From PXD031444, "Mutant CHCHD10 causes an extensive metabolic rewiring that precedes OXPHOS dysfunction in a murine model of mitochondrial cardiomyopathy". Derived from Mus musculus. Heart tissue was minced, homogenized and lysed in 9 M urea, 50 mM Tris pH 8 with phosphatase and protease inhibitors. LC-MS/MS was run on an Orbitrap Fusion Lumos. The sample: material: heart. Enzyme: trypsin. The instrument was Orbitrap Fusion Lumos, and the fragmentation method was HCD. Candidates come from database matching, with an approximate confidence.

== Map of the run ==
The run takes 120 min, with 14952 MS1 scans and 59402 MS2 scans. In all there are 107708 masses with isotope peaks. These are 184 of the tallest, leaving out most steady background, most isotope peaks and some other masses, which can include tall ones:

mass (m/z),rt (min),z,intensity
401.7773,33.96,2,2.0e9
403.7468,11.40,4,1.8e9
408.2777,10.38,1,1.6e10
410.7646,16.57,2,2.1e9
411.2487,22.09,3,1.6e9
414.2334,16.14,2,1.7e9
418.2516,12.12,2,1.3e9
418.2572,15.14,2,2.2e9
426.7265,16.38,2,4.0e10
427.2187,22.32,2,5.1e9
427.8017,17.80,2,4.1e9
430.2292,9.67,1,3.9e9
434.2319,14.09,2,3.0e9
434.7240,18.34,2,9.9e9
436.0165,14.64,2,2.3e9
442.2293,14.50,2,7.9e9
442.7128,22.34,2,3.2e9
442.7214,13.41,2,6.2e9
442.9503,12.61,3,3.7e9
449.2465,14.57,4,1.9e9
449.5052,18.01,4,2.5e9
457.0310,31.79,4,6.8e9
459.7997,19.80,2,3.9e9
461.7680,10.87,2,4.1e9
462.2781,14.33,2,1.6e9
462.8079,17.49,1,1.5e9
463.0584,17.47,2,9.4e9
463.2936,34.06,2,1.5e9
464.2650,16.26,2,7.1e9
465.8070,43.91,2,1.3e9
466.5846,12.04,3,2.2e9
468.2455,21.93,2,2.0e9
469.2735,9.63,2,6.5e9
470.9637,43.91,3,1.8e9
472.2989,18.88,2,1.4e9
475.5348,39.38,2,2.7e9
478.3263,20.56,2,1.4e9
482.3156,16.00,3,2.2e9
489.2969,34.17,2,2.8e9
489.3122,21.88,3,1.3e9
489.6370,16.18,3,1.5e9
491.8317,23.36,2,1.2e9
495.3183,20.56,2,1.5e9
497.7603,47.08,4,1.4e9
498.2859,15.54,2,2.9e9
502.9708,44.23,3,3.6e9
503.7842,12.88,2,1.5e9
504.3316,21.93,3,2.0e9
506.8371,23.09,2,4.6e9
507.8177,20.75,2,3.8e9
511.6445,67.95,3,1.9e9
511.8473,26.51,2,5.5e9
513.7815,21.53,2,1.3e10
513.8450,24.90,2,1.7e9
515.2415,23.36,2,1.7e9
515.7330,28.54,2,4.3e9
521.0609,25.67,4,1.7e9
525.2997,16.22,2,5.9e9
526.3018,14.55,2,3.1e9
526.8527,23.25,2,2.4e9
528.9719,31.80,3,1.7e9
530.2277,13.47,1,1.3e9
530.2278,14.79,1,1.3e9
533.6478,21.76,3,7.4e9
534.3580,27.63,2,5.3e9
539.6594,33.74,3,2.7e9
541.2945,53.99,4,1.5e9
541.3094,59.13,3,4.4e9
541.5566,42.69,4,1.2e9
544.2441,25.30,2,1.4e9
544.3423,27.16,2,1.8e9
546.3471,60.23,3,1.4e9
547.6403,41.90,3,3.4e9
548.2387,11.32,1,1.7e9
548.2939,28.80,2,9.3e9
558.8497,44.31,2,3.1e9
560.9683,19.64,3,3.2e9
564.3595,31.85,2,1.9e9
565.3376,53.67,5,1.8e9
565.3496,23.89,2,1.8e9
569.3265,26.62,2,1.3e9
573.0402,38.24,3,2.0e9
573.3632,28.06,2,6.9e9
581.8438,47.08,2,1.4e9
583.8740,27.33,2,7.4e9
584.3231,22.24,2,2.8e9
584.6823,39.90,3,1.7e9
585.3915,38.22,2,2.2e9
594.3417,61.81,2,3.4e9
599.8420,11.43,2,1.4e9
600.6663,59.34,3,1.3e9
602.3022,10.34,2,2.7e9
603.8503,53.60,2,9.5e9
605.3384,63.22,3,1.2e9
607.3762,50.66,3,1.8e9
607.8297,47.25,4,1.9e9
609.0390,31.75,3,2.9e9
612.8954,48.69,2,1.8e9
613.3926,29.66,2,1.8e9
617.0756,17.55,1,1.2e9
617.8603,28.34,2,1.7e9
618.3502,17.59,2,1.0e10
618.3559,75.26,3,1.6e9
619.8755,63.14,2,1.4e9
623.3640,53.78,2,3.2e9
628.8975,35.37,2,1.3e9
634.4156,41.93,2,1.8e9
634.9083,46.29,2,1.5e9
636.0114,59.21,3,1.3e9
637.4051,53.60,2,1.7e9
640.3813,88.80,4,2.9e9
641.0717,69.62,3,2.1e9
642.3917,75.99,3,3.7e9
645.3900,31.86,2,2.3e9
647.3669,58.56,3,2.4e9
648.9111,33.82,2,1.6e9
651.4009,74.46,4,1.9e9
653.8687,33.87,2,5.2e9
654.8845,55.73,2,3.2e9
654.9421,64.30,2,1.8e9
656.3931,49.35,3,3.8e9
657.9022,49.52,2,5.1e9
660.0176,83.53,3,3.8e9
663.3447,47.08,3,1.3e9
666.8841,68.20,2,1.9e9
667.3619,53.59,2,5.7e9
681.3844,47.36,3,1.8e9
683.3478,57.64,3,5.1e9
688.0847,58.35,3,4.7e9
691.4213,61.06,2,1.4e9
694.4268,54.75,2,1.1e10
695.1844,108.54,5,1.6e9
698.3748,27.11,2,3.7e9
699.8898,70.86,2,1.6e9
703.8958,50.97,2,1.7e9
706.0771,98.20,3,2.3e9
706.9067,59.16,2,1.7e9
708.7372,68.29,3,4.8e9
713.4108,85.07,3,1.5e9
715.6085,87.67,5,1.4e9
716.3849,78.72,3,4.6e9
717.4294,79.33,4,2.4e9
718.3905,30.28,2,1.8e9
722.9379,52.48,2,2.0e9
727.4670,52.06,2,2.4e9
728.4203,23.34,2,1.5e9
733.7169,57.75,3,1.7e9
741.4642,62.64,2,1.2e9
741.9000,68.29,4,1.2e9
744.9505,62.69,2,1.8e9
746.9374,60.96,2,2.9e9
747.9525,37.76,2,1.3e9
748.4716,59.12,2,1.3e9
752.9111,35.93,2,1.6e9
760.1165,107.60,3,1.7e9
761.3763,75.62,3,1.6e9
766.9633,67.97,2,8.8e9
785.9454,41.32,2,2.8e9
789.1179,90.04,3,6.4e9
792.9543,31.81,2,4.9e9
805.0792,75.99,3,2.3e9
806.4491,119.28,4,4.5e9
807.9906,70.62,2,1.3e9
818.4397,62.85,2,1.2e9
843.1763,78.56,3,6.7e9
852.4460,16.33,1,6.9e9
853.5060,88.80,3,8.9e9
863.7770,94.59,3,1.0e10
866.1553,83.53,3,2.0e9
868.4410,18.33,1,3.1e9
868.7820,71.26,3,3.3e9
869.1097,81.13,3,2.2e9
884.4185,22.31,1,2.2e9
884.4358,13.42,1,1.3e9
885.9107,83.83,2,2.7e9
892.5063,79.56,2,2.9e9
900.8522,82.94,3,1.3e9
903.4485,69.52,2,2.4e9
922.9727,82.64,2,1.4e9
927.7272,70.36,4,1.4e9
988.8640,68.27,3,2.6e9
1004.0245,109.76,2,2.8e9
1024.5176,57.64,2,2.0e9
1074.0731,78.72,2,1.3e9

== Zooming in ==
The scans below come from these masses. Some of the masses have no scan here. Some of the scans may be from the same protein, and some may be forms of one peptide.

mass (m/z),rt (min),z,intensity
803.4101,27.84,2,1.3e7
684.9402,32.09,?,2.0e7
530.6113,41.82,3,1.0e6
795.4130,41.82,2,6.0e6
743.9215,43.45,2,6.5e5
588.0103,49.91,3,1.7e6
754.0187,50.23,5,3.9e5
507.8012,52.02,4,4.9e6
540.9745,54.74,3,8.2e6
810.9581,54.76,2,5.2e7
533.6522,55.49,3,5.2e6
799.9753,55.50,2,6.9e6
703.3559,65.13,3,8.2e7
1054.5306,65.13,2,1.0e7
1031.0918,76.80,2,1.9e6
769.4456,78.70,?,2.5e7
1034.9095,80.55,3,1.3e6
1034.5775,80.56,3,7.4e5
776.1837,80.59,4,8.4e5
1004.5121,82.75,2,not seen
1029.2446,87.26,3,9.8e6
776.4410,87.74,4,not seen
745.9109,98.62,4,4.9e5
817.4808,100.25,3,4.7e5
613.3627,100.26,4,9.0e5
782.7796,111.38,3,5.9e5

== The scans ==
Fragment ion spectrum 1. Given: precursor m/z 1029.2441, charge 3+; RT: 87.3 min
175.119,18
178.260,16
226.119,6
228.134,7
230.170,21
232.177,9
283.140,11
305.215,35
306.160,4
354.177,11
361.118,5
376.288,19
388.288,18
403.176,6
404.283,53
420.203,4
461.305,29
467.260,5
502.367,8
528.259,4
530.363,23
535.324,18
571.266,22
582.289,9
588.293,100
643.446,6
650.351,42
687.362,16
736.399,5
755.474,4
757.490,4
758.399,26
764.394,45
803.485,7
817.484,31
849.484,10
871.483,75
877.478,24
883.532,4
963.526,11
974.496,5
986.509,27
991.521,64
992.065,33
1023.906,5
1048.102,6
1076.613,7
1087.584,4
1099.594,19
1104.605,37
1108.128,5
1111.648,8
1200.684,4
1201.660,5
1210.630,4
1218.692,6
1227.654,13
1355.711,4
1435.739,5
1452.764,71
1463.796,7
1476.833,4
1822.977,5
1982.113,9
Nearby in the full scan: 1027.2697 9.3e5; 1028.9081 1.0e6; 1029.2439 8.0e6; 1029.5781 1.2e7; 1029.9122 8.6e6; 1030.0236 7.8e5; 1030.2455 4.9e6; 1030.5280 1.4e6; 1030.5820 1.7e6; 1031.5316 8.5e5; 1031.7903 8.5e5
Plausible peptides:
1. (tmtpro)-VMDNLNLPK(tmtpro)PQQIDIAVPANMR (confidence 0.99)
Ion assignments:
588.293 → y_5
871.483 → y_8
1452.764 → y_13
991.521 → b_6
404.283 → b_1
764.394 → b_4
650.351 → b_3
1104.605 → b_7
305.215 → intact tag
817.484 → b_9++
986.509 → y_9
758.399 → y_7
877.478 → b_5
530.363 → internal-PK(tmtpro)
571.266 → y_5-NH3
376.288 → a_1
1099.594 → y_10
175.119 → y_1
535.324 → b_2
687.362 → y_6
1227.654 → y_11
354.177 → internal-PQQ
963.526 → a_6
283.140 → internal-PAN
849.484 → a_5
1982.113 → y_15
582.289 → internal-PQQID
502.367 → internal-PK(tmtpro)-CO
1076.613 → a_7
228.134 → internal-NL
226.119 → internal-PQ
643.446 → internal-LPK(tmtpro)
403.176 → y_3-NH3
1218.692 → y_19++
1048.102 → y_16++
974.496 → b_6-NH3
1201.660 → b_8
1108.128 → b_14++
361.118 → internal-MDN
736.399 → a_4
1435.739 → y_13-NH3
467.260 → internal-PQQI
1210.630 → y_11-NH3
757.490 → internal-NLPK(tmtpro)
1087.584 → b_7-NH3
420.203 → y_3
755.474 → internal-PK(tmtpro)PQ
883.532 → internal-PK(tmtpro)PQQ
1355.711 → y_12
306.160 → y_2

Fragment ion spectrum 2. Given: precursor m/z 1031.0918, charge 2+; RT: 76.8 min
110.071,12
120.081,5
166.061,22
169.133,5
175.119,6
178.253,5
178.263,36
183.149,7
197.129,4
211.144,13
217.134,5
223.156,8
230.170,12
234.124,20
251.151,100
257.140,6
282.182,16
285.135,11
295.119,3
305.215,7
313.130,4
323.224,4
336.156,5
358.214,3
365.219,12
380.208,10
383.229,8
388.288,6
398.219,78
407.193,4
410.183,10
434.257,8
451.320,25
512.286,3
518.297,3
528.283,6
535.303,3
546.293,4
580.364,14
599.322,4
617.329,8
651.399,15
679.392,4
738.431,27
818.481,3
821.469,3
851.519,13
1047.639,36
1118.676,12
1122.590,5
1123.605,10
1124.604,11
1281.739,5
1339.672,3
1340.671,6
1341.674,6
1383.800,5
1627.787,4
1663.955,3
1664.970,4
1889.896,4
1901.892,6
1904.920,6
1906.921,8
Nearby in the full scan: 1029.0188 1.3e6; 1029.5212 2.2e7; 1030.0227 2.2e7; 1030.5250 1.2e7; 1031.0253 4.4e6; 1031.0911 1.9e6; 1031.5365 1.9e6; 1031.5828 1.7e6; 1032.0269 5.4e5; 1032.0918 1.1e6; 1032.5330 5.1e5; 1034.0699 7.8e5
Plausible peptides:
1. IHFPLATYAPVISAEK(tmtpro) (confidence 0.99)
Ion assignments:
251.151 → b_2
398.219 → b_3
1047.639 → y_7
738.431 → y_4
451.320 → y_1
282.182 → internal-PLA
651.399 → y_3
580.364 → y_2
851.519 → y_5
211.144 → internal-PL
1118.676 → y_8
110.071 → immonium H
285.135 → internal-HF
380.208 → b_3-H2O
383.229 → internal-PLAT
617.329 → internal-PLATYA
223.156 → a_2
305.215 → intact tag
183.149 → internal-PL-CO
257.140 → internal-HF-CO
1281.739 → y_9
120.081 → immonium F
336.156 → internal-ATY
169.133 → internal-PV-CO
197.129 → internal-PV
407.193 → internal-ATYA
1664.970 → y_13 isotope
679.392 → b_6
546.293 → internal-PLATY
358.214 → internal-FPL
1663.955 → y_13

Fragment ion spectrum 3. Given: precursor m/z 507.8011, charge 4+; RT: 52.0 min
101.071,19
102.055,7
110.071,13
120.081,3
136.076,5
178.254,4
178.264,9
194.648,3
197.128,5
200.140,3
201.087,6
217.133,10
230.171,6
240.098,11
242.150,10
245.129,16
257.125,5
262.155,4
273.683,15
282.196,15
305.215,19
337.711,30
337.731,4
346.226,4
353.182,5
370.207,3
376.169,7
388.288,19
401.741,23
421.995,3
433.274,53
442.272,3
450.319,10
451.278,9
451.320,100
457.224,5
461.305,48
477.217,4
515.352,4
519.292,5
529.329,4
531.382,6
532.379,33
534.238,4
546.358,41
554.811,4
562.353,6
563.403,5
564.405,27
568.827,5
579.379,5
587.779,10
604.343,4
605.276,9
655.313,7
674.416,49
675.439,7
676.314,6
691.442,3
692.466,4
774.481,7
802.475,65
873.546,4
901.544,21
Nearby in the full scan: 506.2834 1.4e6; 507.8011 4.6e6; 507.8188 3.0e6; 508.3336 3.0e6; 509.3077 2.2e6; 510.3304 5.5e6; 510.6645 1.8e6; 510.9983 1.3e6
Plausible peptides:
1. VK(tmtpro)PFMTGAAEQIK(tmtpro) (confidence 0.99)
Ion assignments:
451.320 → y_1
532.379 → b_2
564.405 → y_2
305.215 → intact tag
101.071 → immonium Q
605.276 → internal-PFMTGA
675.439 → y_3-NH3
102.055 → immonium E
376.169 → internal-PFM
568.827 → b_8++
534.238 → internal-PFMTG
604.343 → b_9++
515.352 → b_2-NH3
692.466 → y_3
477.217 → internal-PFMT
120.081 → immonium F

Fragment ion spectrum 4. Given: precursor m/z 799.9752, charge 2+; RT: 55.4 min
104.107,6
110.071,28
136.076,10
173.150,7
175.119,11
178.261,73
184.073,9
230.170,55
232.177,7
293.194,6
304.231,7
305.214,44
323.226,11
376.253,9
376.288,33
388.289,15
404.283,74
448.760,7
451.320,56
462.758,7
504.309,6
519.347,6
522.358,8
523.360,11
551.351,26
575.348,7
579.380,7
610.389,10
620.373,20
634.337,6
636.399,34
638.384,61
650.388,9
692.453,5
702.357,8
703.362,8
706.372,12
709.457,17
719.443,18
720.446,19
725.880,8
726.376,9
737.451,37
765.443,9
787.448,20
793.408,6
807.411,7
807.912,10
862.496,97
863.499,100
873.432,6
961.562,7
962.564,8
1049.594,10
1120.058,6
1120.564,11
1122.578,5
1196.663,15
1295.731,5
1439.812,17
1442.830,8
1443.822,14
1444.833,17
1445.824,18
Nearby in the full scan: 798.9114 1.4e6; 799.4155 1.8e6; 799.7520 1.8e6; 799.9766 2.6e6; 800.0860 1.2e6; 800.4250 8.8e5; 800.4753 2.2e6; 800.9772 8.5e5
Plausible peptides:
1. (tmtpro)-VFSVPEGQK(tmtpro) (confidence 0.99)
Ion assignments:
863.499 → y_5 isotope
862.496 → y_5
404.283 → b_1
638.384 → b_3
451.320 → y_1
305.214 → intact tag
737.451 → b_4
636.399 → y_3
376.288 → a_1
551.351 → b_2
620.373 → b_3-H2O
719.443 → b_4-H2O
709.457 → a_4
523.360 → a_2
610.389 → a_3
765.443 → y_4
579.380 → y_2
961.562 → y_6

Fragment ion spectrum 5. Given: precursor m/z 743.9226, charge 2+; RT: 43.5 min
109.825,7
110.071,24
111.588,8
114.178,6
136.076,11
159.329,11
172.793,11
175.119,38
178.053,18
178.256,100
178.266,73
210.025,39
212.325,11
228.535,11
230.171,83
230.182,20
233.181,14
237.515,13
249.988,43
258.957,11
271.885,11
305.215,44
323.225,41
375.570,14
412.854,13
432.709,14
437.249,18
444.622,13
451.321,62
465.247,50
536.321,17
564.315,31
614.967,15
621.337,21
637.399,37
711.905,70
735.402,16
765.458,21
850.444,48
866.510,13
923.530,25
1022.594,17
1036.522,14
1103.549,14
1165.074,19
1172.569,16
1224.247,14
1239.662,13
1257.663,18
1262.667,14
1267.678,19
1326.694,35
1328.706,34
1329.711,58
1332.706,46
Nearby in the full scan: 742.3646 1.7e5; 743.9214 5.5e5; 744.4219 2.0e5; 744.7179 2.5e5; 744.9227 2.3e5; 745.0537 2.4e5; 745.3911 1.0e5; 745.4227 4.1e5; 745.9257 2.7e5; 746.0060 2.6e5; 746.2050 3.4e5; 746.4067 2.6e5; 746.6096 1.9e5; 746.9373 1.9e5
Plausible peptides:
1. (tmtpro)-C(cam)VGTQWK(tmtpro) (confidence 0.99)
Ion assignments:
451.321 → y_1
465.247 → b_1
850.444 → b_5
305.215 → intact tag
637.399 → y_2
564.315 → b_2
923.530 → y_5
621.337 → b_3
765.458 → y_3
437.249 → a_1
1022.594 → y_6
536.321 → a_2
735.402 → precursor-NH3++
1036.522 → b_6
866.510 → y_4

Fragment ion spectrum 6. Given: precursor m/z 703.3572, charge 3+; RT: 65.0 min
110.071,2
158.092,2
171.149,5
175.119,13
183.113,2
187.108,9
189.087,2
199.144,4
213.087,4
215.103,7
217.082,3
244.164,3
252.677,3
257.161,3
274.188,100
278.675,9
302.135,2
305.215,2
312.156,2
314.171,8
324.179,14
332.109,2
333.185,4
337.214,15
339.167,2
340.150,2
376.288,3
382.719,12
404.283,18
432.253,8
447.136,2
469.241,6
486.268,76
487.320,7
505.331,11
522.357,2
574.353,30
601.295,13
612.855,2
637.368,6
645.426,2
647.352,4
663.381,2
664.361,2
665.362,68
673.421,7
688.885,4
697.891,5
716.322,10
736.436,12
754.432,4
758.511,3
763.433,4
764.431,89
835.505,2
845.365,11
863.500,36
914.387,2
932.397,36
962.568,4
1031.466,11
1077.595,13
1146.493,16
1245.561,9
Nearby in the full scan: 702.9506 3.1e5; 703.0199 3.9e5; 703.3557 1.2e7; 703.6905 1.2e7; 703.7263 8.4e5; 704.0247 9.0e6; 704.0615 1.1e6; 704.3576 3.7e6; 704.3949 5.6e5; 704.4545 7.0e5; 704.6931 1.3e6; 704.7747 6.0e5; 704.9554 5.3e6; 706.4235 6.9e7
Plausible peptides:
1. (tmtpro)-VTC(cam)VVVDVSEDDPDVR (confidence 0.99)
Ion assignments:
274.188 → y_2
764.431 → b_4
486.268 → y_4
665.362 → b_3
863.500 → b_5
932.397 → y_8
404.283 → b_1
1146.493 → y_10
175.119 → y_1
1077.595 → b_7
601.295 → y_5
736.436 → a_4
845.365 → y_7
505.331 → b_2
1031.466 → y_9
716.322 → y_6
187.108 → internal-VS
1245.561 → y_11
314.171 → internal-VVD
215.103 → internal-VD
487.320 → b_2-H2O
469.241 → y_4-NH3
637.368 → a_3
171.149 → internal-VV-CO
647.352 → b_3-H2O
213.087 → internal-DP
199.144 → internal-VV
962.568 → b_6
257.161 → y_2-NH3
217.082 → internal-SE
376.288 → a_1
835.505 → a_5
305.215 → intact tag
447.136 → internal-SEDD
189.087 → internal-SE-CO
312.156 → internal-PDV
302.135 → internal-DVS
914.387 → y_8-H2O
158.092 → y_1-NH3
332.109 → internal-SED

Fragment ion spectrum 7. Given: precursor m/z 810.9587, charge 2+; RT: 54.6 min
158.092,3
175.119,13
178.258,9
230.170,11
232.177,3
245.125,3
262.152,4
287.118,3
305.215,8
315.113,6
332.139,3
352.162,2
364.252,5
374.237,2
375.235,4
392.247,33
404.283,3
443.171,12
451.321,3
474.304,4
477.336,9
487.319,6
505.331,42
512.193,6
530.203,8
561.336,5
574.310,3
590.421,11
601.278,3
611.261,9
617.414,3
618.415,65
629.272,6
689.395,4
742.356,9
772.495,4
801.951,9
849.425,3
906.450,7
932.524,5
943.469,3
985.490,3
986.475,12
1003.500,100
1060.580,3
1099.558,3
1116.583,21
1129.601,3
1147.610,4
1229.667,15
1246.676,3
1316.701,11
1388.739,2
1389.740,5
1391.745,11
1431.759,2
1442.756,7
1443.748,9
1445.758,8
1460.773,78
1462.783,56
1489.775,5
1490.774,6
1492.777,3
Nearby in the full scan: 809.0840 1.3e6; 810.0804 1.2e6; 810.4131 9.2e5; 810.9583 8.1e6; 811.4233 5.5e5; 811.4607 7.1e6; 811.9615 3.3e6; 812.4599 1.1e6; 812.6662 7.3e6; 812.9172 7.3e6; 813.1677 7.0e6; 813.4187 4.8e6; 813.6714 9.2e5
Plausible peptides:
1. (tmtpro)-SLLPGC(cam)QSVISR (confidence 0.99)
Ion assignments:
1003.500 → y_9
618.415 → b_3
505.331 → b_2
392.247 → b_1
1116.583 → y_10
1229.667 → y_11
175.119 → y_1
986.475 → y_9-NH3
443.171 → internal-PGC(cam)Q
590.421 → a_3
477.336 → a_2
801.951 → precursor-H2O++
305.215 → intact tag
530.203 → internal-PGC(cam)QS
906.450 → y_8
487.319 → b_2-H2O
315.113 → internal-PGC(cam)
629.272 → internal-PGC(cam)QSV
561.336 → y_5
364.252 → a_1
932.524 → b_6
375.235 → y_3
474.304 → y_4
262.152 → y_2
772.495 → b_5
1147.610 → b_8
689.395 → y_6
1246.676 → b_9
158.092 → y_1-NH3
245.125 → y_2-NH3
1129.601 → b_8-H2O
985.490 → y_9-H2O
849.425 → y_7
1060.580 → b_7
1099.558 → y_10-NH3

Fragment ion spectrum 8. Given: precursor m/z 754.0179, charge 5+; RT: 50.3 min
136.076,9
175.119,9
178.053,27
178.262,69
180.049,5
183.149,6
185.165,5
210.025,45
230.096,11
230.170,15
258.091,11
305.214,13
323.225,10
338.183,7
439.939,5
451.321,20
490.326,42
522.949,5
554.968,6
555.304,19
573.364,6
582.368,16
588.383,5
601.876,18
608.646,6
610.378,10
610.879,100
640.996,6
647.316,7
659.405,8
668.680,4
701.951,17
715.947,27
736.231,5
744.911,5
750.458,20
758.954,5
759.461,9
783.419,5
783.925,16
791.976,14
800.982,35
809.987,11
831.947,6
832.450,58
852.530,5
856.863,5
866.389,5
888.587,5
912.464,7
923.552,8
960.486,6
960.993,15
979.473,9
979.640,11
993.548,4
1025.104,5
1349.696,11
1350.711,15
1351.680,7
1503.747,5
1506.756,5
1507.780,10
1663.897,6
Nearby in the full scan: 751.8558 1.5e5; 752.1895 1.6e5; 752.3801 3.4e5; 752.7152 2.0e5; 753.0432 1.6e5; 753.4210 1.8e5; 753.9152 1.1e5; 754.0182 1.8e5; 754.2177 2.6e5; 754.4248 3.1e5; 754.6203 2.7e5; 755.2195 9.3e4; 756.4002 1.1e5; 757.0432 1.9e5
Plausible peptides:
1. (tmtpro)-K(tmtpro)LEPSGPISTINPC(cam)PPC(cam)K(tmtpro)EC(cam)HK(tmtpro) (confidence 0.99)
Ion assignments:
610.879 → b_6++
832.450 → y_8++
490.326 → b_3++
800.982 → b_10-H2O++
715.947 → b_8++
451.321 → y_1
750.458 → b_9-H2O++
555.304 → y_8+++
601.876 → b_6-H2O++
582.368 → b_5++
783.925 → y_7++
960.993 → y_10++
305.214 → intact tag
230.096 → internal-PC(cam)-CO
258.091 → internal-PC(cam)
809.987 → b_10++
979.640 → b_3
759.461 → b_9++
979.473 → internal-PC(cam)K(tmtpro)EC(cam)
923.552 → b_12++
659.405 → b_7++
912.464 → y_9++
1663.897 → y_8
640.996 → y_10+++
608.646 → y_9+++
573.364 → b_5-H2O++
588.383 → y_2
1506.756 → y_21-NH3++
522.949 → y_7+++

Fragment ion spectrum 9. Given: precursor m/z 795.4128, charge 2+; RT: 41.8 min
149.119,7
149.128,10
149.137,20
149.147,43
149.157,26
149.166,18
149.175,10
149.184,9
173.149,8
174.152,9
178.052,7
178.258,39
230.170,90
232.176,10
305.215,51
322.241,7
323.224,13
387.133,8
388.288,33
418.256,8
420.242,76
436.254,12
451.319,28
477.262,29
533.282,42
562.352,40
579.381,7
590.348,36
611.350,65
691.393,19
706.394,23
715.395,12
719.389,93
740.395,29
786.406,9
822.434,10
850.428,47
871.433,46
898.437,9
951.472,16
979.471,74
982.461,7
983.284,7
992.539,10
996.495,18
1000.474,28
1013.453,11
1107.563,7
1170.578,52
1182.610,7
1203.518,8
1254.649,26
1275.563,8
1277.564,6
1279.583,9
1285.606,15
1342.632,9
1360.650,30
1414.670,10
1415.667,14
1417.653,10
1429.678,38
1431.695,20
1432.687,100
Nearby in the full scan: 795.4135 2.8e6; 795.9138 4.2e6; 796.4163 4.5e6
Plausible peptides:
1. (tmtpro)-DGLEMEK(tmtpro)C(cam) (confidence 0.99)
Ion assignments:
719.389 → b_4
420.242 → b_1
979.471 → b_6
611.350 → y_2
1170.578 → y_7
305.215 → intact tag
850.428 → b_5
871.433 → y_4
562.352 → a_3
590.348 → b_3
740.395 → y_3
477.262 → b_2
1000.474 → y_5
706.394 → b_7++
691.393 → a_4
951.472 → a_6
822.434 → a_5
786.406 → precursor-H2O++
982.461 → y_5-H2O

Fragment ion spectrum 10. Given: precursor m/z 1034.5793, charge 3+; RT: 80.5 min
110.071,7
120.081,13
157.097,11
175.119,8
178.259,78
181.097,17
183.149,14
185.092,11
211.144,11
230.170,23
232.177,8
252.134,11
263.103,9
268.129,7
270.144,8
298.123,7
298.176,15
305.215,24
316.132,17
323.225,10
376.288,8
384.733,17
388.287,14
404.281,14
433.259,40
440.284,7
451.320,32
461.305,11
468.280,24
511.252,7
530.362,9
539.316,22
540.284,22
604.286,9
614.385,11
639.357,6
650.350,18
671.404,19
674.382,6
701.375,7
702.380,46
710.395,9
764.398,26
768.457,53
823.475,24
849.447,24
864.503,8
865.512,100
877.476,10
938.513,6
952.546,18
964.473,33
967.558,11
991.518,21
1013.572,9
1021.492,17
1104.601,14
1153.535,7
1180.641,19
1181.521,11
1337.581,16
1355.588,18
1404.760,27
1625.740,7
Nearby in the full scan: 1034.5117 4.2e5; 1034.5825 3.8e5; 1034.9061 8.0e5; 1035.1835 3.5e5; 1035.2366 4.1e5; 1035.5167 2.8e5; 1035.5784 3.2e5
Relative to scan 1, this peptide measures about 16.01 Da heavier. Recurring here: that scan's b_1, b_3, b_4, b_5, b_6, b_7 and y_1. Moved by the same mass: that scan's y_5 to 604.286.
Plausible peptides:
1. (tmtpro)-VMDNLNLPK(tmtpro)PQQIDIAVPANM(ox)R (confidence 0.90)
Ion assignments:
1404.760 → y_13-CH4SO
764.398 → b_4
823.475 → y_8-CH4SO
305.215 → intact tag
540.284 → y_5-CH4SO
991.518 → b_6
650.350 → b_3
404.281 → b_1
1104.601 → b_7
877.476 → b_5
710.395 → y_7-CH4SO
604.286 → y_5
376.288 → a_1
175.119 → y_1
639.357 → y_6-CH4SO

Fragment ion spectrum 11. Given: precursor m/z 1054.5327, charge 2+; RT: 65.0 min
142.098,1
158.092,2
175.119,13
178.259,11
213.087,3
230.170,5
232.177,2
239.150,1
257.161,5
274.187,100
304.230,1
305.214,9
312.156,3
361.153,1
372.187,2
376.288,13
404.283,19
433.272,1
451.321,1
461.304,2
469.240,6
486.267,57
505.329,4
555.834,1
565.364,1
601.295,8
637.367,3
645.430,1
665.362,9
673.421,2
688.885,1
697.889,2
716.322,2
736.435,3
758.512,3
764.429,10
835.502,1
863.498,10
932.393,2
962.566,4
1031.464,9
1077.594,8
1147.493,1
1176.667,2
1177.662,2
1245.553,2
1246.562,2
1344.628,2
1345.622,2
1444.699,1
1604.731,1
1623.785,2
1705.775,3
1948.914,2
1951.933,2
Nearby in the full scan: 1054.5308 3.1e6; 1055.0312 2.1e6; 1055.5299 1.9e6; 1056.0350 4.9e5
Same neutral mass as scan 6, in a different charge state and at about the same time. Recurring here: that scan's y_1, y_2, y_4, y_5, y_6, y_8, y_9 and y_11.
Plausible peptides:
1. (tmtpro)-VTC(cam)VVVDVSEDDPDVR (confidence 0.99)
Ion assignments:
274.187 → y_2
486.267 → y_4
404.283 → b_1
175.119 → y_1
376.288 → a_1
764.429 → b_4
863.498 → b_5
305.214 → intact tag
1031.464 → y_9
665.362 → b_3
1077.594 → b_7
601.295 → y_5
469.240 → y_4-NH3
257.161 → y_2-NH3
505.329 → b_2
962.566 → b_6
736.435 → a_4
213.087 → internal-DP
312.156 → internal-PDV
637.367 → a_3
1246.562 → y_11 isotope
1345.622 → y_12 isotope
1177.662 → b_8 isotope
372.187 → y_3-NH3
158.092 → y_1-NH3
932.393 → y_8
1176.667 → b_8
1344.628 → y_12
1245.553 → y_11
716.322 → y_6
361.153 → internal-TC(cam)V
835.502 → a_5

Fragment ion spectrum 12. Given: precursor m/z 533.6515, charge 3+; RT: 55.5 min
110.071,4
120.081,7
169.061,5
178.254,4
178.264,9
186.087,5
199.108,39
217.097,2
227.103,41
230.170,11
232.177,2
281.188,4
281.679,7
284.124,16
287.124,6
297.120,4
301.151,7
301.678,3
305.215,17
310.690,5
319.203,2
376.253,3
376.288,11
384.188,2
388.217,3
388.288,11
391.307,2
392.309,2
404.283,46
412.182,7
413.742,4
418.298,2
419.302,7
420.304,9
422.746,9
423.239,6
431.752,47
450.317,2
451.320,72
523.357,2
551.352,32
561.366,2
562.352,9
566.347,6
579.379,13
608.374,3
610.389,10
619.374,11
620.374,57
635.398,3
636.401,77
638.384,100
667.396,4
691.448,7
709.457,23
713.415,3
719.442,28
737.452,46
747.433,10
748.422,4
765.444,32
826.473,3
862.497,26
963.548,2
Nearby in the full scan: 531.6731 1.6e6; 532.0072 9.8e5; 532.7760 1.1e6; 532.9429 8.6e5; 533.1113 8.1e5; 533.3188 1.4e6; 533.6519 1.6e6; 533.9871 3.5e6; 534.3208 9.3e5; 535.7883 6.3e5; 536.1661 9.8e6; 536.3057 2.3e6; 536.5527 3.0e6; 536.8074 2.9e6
The same neutral mass as scan 4, at another charge and at about the same time. The peaks in common include scan 4's b_2, b_3, b_4, y_1, y_2, y_3, y_4 and y_5.
Plausible peptides:
1. (tmtpro)-VFSVPEGQK(tmtpro) (confidence 0.99)
Ion assignments:
638.384 → b_3
636.401 → y_3
451.320 → y_1
620.374 → b_3-H2O
431.752 → y_5++
404.283 → b_1
737.452 → b_4
227.103 → internal-PE
199.108 → internal-PE-CO
765.444 → y_4
551.352 → b_2
719.442 → b_4-H2O
862.497 → y_5
709.457 → a_4
305.215 → intact tag
284.124 → internal-PEG
579.379 → y_2
376.288 → a_1
619.374 → y_3-NH3
610.389 → a_3
747.433 → y_4-H2O
562.352 → y_2-NH3
422.746 → y_5-H2O++
281.679 → y_2-NH3++
412.182 → internal-PEGQ
120.081 → immonium F
423.239 → y_5-NH3++
186.087 → internal-GQ
748.422 → y_4-NH3
523.357 → a_2
561.366 → y_2-H2O
963.548 → b_6

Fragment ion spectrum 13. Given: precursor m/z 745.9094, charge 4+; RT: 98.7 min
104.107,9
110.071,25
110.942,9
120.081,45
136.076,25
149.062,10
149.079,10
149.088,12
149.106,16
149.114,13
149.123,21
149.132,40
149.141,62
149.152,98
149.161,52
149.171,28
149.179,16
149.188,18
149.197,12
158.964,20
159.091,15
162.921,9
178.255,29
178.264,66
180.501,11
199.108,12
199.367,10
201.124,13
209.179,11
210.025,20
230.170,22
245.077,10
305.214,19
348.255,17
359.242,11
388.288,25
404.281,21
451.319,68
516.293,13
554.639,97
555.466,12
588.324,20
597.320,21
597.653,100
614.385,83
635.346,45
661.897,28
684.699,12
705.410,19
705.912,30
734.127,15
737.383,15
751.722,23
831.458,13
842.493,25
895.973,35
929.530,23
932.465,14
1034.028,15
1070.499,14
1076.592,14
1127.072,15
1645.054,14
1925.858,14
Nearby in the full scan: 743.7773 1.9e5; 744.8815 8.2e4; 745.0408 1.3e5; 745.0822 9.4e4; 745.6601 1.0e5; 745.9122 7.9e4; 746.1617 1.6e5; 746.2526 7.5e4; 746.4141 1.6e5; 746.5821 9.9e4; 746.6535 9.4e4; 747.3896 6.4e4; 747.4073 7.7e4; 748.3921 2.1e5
Plausible peptides:
1. (tmtpro)-MIIYRDLISHDELFSDIYK(tmtpro) selected as M+1 (confidence 0.99)
Ion assignments:
597.653 → b_12+++
554.639 → b_11+++
614.385 → y_2
451.319 → y_1
120.081 → immonium F
635.346 → b_13+++
895.973 → b_12++
705.912 → b_9++ isotope
661.897 → b_8++
110.071 → immonium H
136.076 → immonium Y
842.493 → y_4
929.530 → y_5
751.722 → b_16+++
305.214 → intact tag
705.410 → b_9++
1127.072 → b_16++
1076.592 → y_6
201.124 → internal-IS
831.458 → b_11++
516.293 → b_10+++
245.077 → internal-DE

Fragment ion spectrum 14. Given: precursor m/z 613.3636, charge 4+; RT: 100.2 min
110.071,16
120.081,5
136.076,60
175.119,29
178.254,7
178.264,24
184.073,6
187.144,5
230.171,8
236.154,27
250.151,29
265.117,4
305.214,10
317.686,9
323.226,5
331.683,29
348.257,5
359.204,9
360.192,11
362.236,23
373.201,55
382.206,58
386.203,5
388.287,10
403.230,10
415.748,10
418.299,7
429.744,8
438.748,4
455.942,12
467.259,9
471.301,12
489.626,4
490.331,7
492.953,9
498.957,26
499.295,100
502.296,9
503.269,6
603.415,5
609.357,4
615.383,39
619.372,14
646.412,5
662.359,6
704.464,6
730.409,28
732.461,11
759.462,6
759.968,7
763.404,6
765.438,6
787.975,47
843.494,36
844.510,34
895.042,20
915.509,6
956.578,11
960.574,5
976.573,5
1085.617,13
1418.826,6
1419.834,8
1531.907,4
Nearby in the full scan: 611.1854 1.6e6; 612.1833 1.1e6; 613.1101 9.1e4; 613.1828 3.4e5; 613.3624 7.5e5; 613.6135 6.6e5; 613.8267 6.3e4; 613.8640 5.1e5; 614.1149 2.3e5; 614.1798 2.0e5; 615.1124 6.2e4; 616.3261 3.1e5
Plausible peptides:
1. (tmtpro)-GHYTIGK(tmtpro)EIIDLVLDR (confidence 0.99)
Ion assignments:
499.295 → b_2
136.076 → immonium Y
382.206 → b_4++
373.201 → b_4-H2O++
787.975 → y_11++
615.383 → y_5
843.494 → y_7
844.510 → y_12++
250.151 → b_2++
331.683 → b_3++
175.119 → y_1
730.409 → y_6
498.957 → b_8+++
362.236 → b_1
895.042 → y_13++
110.071 → immonium H
619.372 → internal-GK(tmtpro)E
1085.617 → y_9
471.301 → a_2
455.942 → b_7+++
956.578 → y_8
732.461 → internal-IGK(tmtpro)E
305.214 → intact tag
403.230 → y_3
467.259 → b_6++
502.296 → y_4
429.744 → b_5-H2O++
490.331 → internal-GK(tmtpro)
759.968 → y_10++ isotope
759.462 → y_10++
662.359 → b_3
915.509 → b_6-H2O
704.464 → internal-TIGK(tmtpro)
763.404 → b_4
976.573 → y_14++
386.203 → y_3-NH3
603.415 → internal-IGK(tmtpro)
265.117 → internal-YT
438.748 → b_5++

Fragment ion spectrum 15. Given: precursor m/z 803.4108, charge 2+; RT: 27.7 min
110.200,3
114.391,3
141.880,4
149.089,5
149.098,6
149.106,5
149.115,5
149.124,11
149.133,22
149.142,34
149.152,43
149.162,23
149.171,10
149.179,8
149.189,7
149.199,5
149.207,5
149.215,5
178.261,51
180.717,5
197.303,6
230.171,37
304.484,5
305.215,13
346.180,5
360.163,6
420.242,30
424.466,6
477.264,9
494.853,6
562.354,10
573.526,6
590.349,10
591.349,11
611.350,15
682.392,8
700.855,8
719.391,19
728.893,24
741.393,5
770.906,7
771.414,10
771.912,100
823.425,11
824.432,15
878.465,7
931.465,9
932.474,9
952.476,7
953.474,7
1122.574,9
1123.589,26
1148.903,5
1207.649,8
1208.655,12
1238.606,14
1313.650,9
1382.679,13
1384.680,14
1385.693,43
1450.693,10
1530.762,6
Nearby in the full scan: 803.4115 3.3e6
Relative to scan 9, this peptide measures about 16.00 Da heavier. The peaks in common include scan 9's b_1, b_2, b_3, b_4 and y_2.
Plausible peptides:
1. (tmtpro)-DGLEM(ox)EK(tmtpro)C(cam) (confidence 0.90)
Ion assignments:
420.242 → b_1
719.391 → b_4
611.350 → y_2
305.215 → intact tag
562.354 → a_3
771.414 → precursor-CH4SO++
590.349 → b_3
1122.574 → y_7-CH4SO
477.264 → b_2
932.474 → b_6-CH4SO isotope
931.465 → b_6-CH4SO
953.474 → y_5-CH4SO isotope
952.476 → y_5-CH4SO

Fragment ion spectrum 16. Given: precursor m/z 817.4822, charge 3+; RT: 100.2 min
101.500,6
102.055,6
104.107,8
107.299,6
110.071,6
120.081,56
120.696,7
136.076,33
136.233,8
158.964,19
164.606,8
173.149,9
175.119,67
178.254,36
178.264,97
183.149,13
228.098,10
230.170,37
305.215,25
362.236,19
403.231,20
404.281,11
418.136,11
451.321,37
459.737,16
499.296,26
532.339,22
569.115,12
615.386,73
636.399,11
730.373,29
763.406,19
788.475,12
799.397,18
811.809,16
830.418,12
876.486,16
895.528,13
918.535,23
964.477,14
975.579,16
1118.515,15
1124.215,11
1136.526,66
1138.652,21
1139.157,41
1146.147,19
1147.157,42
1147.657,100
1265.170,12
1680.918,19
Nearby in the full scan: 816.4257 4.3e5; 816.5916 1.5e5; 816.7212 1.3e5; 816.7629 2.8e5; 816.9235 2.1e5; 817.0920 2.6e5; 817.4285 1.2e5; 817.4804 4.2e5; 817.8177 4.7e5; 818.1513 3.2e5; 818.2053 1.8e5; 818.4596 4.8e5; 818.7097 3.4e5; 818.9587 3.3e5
The same neutral mass as scan 14, in a different charge state and at about the same time. The peaks in common include scan 14's b_1, b_2, b_4, y_1, y_3 and y_5.
Plausible peptides:
1. (tmtpro)-GHYTIGK(tmtpro)EIIDLVLDR (confidence 0.90)
Ion assignments:
615.386 → y_5
175.119 → y_1
1139.157 → b_15++ isotope
136.076 → immonium Y
499.296 → b_2
305.215 → intact tag
918.535 → b_11++
1138.652 → b_15++
403.231 → y_3
362.236 → b_1
763.406 → b_4
811.809 → precursor-NH3+++
876.486 → b_5
102.055 → immonium E
110.071 → immonium H

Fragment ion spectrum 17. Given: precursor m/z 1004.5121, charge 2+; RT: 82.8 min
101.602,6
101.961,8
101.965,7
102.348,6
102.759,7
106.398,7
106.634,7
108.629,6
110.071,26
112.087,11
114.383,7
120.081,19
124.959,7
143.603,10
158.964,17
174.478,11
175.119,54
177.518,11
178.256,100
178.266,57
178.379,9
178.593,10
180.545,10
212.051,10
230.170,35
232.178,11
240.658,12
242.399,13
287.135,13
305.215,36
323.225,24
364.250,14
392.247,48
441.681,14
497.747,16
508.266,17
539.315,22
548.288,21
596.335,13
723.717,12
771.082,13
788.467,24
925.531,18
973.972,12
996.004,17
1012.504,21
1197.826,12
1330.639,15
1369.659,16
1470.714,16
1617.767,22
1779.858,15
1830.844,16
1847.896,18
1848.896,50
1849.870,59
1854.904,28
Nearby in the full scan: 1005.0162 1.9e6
Plausible peptides:
1. (tmtpro)-SFGGGTGSGFTSLLMER (confidence 0.85)
Ion assignments:
175.119 → y_1
392.247 → b_1
305.215 → intact tag
539.315 → b_2
1012.504 → b_9
548.288 → y_4
120.081 → immonium F
996.004 → precursor-NH3++
364.250 → a_1
287.135 → y_2-NH3
596.335 → b_3
112.087 → immonium R-NH3

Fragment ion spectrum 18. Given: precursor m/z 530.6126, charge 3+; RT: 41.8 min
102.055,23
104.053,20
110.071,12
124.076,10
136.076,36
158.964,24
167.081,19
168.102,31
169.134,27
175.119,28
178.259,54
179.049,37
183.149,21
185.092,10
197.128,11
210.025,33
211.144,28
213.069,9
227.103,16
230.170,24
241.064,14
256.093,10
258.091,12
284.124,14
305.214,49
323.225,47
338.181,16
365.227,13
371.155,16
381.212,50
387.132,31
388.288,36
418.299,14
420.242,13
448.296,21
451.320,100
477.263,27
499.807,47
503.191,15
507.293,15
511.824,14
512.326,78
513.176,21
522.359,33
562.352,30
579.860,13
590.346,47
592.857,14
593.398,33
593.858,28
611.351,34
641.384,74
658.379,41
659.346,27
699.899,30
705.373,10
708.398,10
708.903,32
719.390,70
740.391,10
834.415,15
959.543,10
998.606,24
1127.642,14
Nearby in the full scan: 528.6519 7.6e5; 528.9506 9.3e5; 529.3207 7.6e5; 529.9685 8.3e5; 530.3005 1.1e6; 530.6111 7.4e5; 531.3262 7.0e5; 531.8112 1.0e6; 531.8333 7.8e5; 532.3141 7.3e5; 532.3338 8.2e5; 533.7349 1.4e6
The same neutral mass as scan 9, in a different charge state and at about the same time. Shared peaks include that scan's b_1, b_2, b_3, b_4, y_2 and y_3.
Plausible peptides:
1. (tmtpro)-DGLEMEK(tmtpro)C(cam) (confidence 0.99)
Ion assignments:
719.390 → b_4
305.214 → intact tag
590.346 → b_3
179.049 → y_1
611.351 → y_2
562.352 → a_3
477.263 → b_2
102.055 → immonium E
104.053 → immonium M
420.242 → b_1
740.391 → y_3

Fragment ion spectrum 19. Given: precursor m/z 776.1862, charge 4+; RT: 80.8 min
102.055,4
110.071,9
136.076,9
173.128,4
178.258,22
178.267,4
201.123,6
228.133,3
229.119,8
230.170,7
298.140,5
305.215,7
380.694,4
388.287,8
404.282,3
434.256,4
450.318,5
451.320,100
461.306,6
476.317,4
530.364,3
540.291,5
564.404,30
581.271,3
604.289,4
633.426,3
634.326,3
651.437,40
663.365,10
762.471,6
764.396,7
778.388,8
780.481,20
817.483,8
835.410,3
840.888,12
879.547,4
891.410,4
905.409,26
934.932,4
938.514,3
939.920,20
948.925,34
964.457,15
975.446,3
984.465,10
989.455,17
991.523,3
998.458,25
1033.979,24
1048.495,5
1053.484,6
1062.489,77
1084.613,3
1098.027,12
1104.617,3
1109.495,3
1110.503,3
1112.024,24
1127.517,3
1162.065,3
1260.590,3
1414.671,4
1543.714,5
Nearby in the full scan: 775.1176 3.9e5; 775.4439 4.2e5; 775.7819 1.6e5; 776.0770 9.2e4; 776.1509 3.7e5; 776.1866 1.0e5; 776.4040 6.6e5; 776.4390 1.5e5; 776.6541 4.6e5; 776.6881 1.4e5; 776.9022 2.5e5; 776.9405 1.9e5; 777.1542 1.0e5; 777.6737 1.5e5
Same neutral mass as scan 10, at another charge and at about the same time. Recurring here: scan 10's b_1, b_4, b_6, b_7 and y_5.
Plausible peptides:
1. (tmtpro)-VMDNLNLPK(tmtpro)PQQIDIAVPANM(ox)R (confidence 0.65)
Ion assignments:
817.483 → b_9++
305.215 → intact tag
764.396 → b_4
540.291 → y_5-CH4SO
604.289 → y_5
404.282 → b_1
991.523 → b_6
938.514 → y_9-CH4SO
1104.617 → b_7

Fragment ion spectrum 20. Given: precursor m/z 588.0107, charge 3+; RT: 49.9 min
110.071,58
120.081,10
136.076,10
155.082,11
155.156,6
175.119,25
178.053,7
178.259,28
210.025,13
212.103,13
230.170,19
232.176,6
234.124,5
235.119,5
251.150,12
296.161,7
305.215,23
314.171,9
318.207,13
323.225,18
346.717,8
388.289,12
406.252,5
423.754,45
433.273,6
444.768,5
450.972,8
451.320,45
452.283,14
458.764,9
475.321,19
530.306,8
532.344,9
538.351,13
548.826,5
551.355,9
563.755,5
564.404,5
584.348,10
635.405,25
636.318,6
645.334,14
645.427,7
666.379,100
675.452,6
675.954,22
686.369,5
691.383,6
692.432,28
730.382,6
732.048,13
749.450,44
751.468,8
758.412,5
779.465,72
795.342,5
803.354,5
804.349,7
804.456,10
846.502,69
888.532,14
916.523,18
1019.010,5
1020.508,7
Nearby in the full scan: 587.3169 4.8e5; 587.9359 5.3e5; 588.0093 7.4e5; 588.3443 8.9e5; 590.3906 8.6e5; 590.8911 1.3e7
Plausible peptides:
1. (tmtpro)-FVDLHPGGPSK(tmtpro) (confidence 0.99)
Ion assignments:
666.379 → b_3
779.465 → b_4
846.502 → y_6
110.071 → immonium H
423.754 → y_6++
451.320 → y_1
749.450 → y_5
692.432 → y_4
635.405 → y_3
305.215 → intact tag
916.523 → b_5
888.532 → a_5
452.283 → b_1
318.207 → y_3++
538.351 → y_2
212.103 → internal-PGG
251.150 → internal-LH
155.082 → internal-PG
120.081 → immonium F
458.764 → b_5++
551.355 → b_2
751.468 → a_4
346.717 → y_4++
548.826 → y_8++
235.119 → internal-HP

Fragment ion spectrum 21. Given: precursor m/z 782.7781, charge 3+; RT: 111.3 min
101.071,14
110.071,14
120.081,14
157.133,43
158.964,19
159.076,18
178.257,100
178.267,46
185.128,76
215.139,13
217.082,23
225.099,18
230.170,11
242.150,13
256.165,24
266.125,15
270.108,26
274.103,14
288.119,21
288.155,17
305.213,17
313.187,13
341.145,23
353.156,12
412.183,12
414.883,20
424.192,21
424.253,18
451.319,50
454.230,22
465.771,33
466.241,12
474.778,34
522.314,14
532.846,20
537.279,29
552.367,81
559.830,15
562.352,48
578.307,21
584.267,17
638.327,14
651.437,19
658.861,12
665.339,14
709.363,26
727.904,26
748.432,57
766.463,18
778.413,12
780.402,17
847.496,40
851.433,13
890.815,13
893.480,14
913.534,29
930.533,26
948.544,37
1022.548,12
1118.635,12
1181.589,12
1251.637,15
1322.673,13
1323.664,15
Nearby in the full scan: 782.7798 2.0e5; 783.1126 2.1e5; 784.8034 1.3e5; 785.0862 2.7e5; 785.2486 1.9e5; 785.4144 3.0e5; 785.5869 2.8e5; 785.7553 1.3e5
Plausible peptides:
1. (tmtpro)-TGVWVTLGSEVFDVTK(tmtpro) (confidence 0.99)
Ion assignments:
552.367 → y_2
748.432 → b_4
451.319 → y_1
562.352 → b_3
847.496 → b_5
948.544 → b_6
913.534 → y_5
930.533 → b_6-H2O
651.437 → y_3
766.463 → y_4
305.213 → intact tag
274.103 → internal-GSE
120.081 → immonium F
1118.635 → b_8

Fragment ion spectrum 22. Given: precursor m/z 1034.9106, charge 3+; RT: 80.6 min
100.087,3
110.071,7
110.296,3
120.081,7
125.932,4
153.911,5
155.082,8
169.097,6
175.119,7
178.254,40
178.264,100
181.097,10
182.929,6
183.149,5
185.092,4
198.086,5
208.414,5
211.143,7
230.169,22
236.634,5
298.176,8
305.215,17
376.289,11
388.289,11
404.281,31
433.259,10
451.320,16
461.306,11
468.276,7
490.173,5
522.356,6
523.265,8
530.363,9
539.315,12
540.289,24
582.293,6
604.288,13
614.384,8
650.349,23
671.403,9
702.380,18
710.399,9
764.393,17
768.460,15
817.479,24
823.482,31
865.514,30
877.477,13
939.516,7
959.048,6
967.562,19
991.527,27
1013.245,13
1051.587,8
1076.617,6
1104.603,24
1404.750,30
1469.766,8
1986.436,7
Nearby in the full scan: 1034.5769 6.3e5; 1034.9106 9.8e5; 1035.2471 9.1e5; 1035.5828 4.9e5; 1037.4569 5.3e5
Plausible peptides:
1. (tmtpro)-VMDNLNLPK(tmtpro)PQQIDIAVPANM(ox)R selected as M+1 (confidence 0.85)
2. (tmtpro)-VMDNLNLPK(tmtpro)PQQIDIAVP(ox)ANMR selected as M+1 (confidence 0.05)
These differ only in where the modification sits.
Ion assignments under the best match:
404.281 → b_1
823.482 → y_8-CH4SO
1404.750 → y_13-CH4SO
991.527 → b_6
540.289 → y_5-CH4SO
1104.603 → b_7
817.479 → b_9++
650.349 → b_3
764.393 → b_4
305.215 → intact tag
604.288 → y_5
1013.245 → precursor-CH4SO+++
877.477 → b_5
376.289 → a_1
710.399 → y_7-CH4SO
1051.587 → y_10-CH4SO
175.119 → y_1

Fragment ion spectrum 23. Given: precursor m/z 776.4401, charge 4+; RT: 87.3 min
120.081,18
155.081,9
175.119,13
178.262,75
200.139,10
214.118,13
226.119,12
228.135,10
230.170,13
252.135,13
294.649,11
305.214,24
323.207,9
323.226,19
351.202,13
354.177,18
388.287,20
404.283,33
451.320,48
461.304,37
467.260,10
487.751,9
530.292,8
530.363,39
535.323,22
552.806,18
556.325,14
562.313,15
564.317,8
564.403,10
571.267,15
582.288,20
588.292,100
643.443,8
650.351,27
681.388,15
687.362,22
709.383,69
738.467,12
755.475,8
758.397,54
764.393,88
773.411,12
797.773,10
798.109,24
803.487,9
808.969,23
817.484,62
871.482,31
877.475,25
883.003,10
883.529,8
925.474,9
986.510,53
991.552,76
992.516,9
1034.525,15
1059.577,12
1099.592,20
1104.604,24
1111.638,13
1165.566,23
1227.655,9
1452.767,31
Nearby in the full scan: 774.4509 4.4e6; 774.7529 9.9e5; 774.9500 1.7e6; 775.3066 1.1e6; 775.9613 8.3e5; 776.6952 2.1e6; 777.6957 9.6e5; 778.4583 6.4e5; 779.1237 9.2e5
Plausible peptides:
1. (tmtpro)-VMDNLNLPK(tmtpro)P(ox)QQIDIAVPANMR selected as M+1 (confidence 0.50)
2. (tmtpro)-VMDNLNLP(ox)K(tmtpro)PQQIDIAVPANMR selected as M+1 (confidence 0.40)
These differ only in where the modification sits.
Ion assignments under the best match:
588.292 → y_5
764.393 → b_4
817.484 → b_9++
758.397 → y_7
986.510 → y_9
530.363 → internal-PK(tmtpro)
404.283 → b_1
871.482 → y_8
650.351 → b_3
877.475 → b_5
305.214 → intact tag
1104.604 → b_7
808.969 → b_9-NH3++
687.362 → y_6
535.323 → b_2
1099.592 → y_10
571.267 → y_5-NH3
175.119 → y_1
294.649 → y_5++
200.139 → internal-NL-CO
228.135 → internal-NL
1227.655 → y_11
643.443 → internal-LPK(tmtpro)

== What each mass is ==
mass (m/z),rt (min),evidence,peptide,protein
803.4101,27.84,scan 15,(tmtpro)-DGLEM(ox)EK(tmtpro)C(cam),Tpt1
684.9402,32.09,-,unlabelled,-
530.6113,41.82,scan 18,(tmtpro)-DGLEMEK(tmtpro)C(cam),Tpt1
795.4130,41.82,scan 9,(tmtpro)-DGLEMEK(tmtpro)C(cam),Tpt1
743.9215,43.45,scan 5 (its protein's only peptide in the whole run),(tmtpro)-C(cam)VGTQWK(tmtpro),Adgrf5 (rests on one peptide)
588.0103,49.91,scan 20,(tmtpro)-FVDLHPGGPSK(tmtpro),Suox
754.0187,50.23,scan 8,(tmtpro)-K(tmtpro)LEPSGPISTINPC(cam)PPC(cam)K(tmtpro)EC(cam)HK(tmtpro),MAb 110 heavy chain (A0A0F7QZE4)
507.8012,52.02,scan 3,VK(tmtpro)PFMTGAAEQIK(tmtpro),Tpt1
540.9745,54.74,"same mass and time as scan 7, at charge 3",(tmtpro)-SLLPGC(cam)QSVISR,Ethe1
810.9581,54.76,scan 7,(tmtpro)-SLLPGC(cam)QSVISR,Ethe1
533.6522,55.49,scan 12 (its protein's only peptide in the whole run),(tmtpro)-VFSVPEGQK(tmtpro),Wipi1 (rests on one peptide)
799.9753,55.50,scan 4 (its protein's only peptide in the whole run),(tmtpro)-VFSVPEGQK(tmtpro),Wipi1 (rests on one peptide)
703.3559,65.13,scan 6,(tmtpro)-VTC(cam)VVVDVSEDDPDVR,MAb 110 heavy chain (A0A0F7QZE4)
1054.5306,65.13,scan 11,(tmtpro)-VTC(cam)VVVDVSEDDPDVR,MAb 110 heavy chain (A0A0F7QZE4)
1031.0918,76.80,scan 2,IHFPLATYAPVISAEK(tmtpro),Tuba1a (or a close relative)
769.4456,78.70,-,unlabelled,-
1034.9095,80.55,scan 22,(tmtpro)-VMDNLNLPK(tmtpro)PQQIDIAVPANM(ox)R selected as M+1 (site uncertain),Ethe1
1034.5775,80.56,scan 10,(tmtpro)-VMDNLNLPK(tmtpro)PQQIDIAVPANM(ox)R,Ethe1
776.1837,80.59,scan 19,(tmtpro)-VMDNLNLPK(tmtpro)PQQIDIAVPANM(ox)R (uncertain),"Ethe1, if the peptide is right"
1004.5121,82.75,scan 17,(tmtpro)-SFGGGTGSGFTSLLMER,Tuba1a (or a close relative)
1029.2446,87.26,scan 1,(tmtpro)-VMDNLNLPK(tmtpro)PQQIDIAVPANMR,Ethe1
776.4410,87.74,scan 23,(tmtpro)-VMDNLNLPK(tmtpro)P(ox)QQIDIAVPANMR selected as M+1 (site uncertain),Ethe1
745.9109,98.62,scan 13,(tmtpro)-MIIYRDLISHDELFSDIYK(tmtpro) selected as M+1,Tpt1
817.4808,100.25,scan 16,(tmtpro)-GHYTIGK(tmtpro)EIIDLVLDR,Tuba1a (or a close relative)
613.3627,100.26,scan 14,(tmtpro)-GHYTIGK(tmtpro)EIIDLVLDR,Tuba1a (or a close relative)
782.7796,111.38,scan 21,(tmtpro)-TGVWVTLGSEVFDVTK(tmtpro),Suox

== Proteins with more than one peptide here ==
- Scans 1, 7, 10, 22 and 23: 2 peptides of Persulfide dioxygenase ETHE1, mitochondrial (Ethe1, Q9DCM0). These scans cover residues 93-104 and 225-246 of its 254 residues. Scan 19 may belong here too.
- Scans 2, 14, 16 and 17: 3 peptides of Tubulin alpha-1A chain (Tuba1a, P68369). These scans cover residues 106-121, 140-156 and 265-280 of its 451 residues. Each could also come from a close relative.
- Scans 3, 9, 13, 15 and 18: 3 peptides of Translationally-controlled tumor protein (Tpt1, P63028). These scans cover residues 1-19, 111-123 and 165-172 of its 172 residues.
- Scans 6, 8 and 11: 2 peptides of MAb 110 heavy chain (HC, A0A0F7QZE4). These scans cover residues 232-253 and 284-299 of its 472 residues.
- Scans 20 and 21: 2 peptides of Sulfite oxidase, mitochondrial (Suox, Q8R086). These scans cover residues 99-125 of its 546 residues.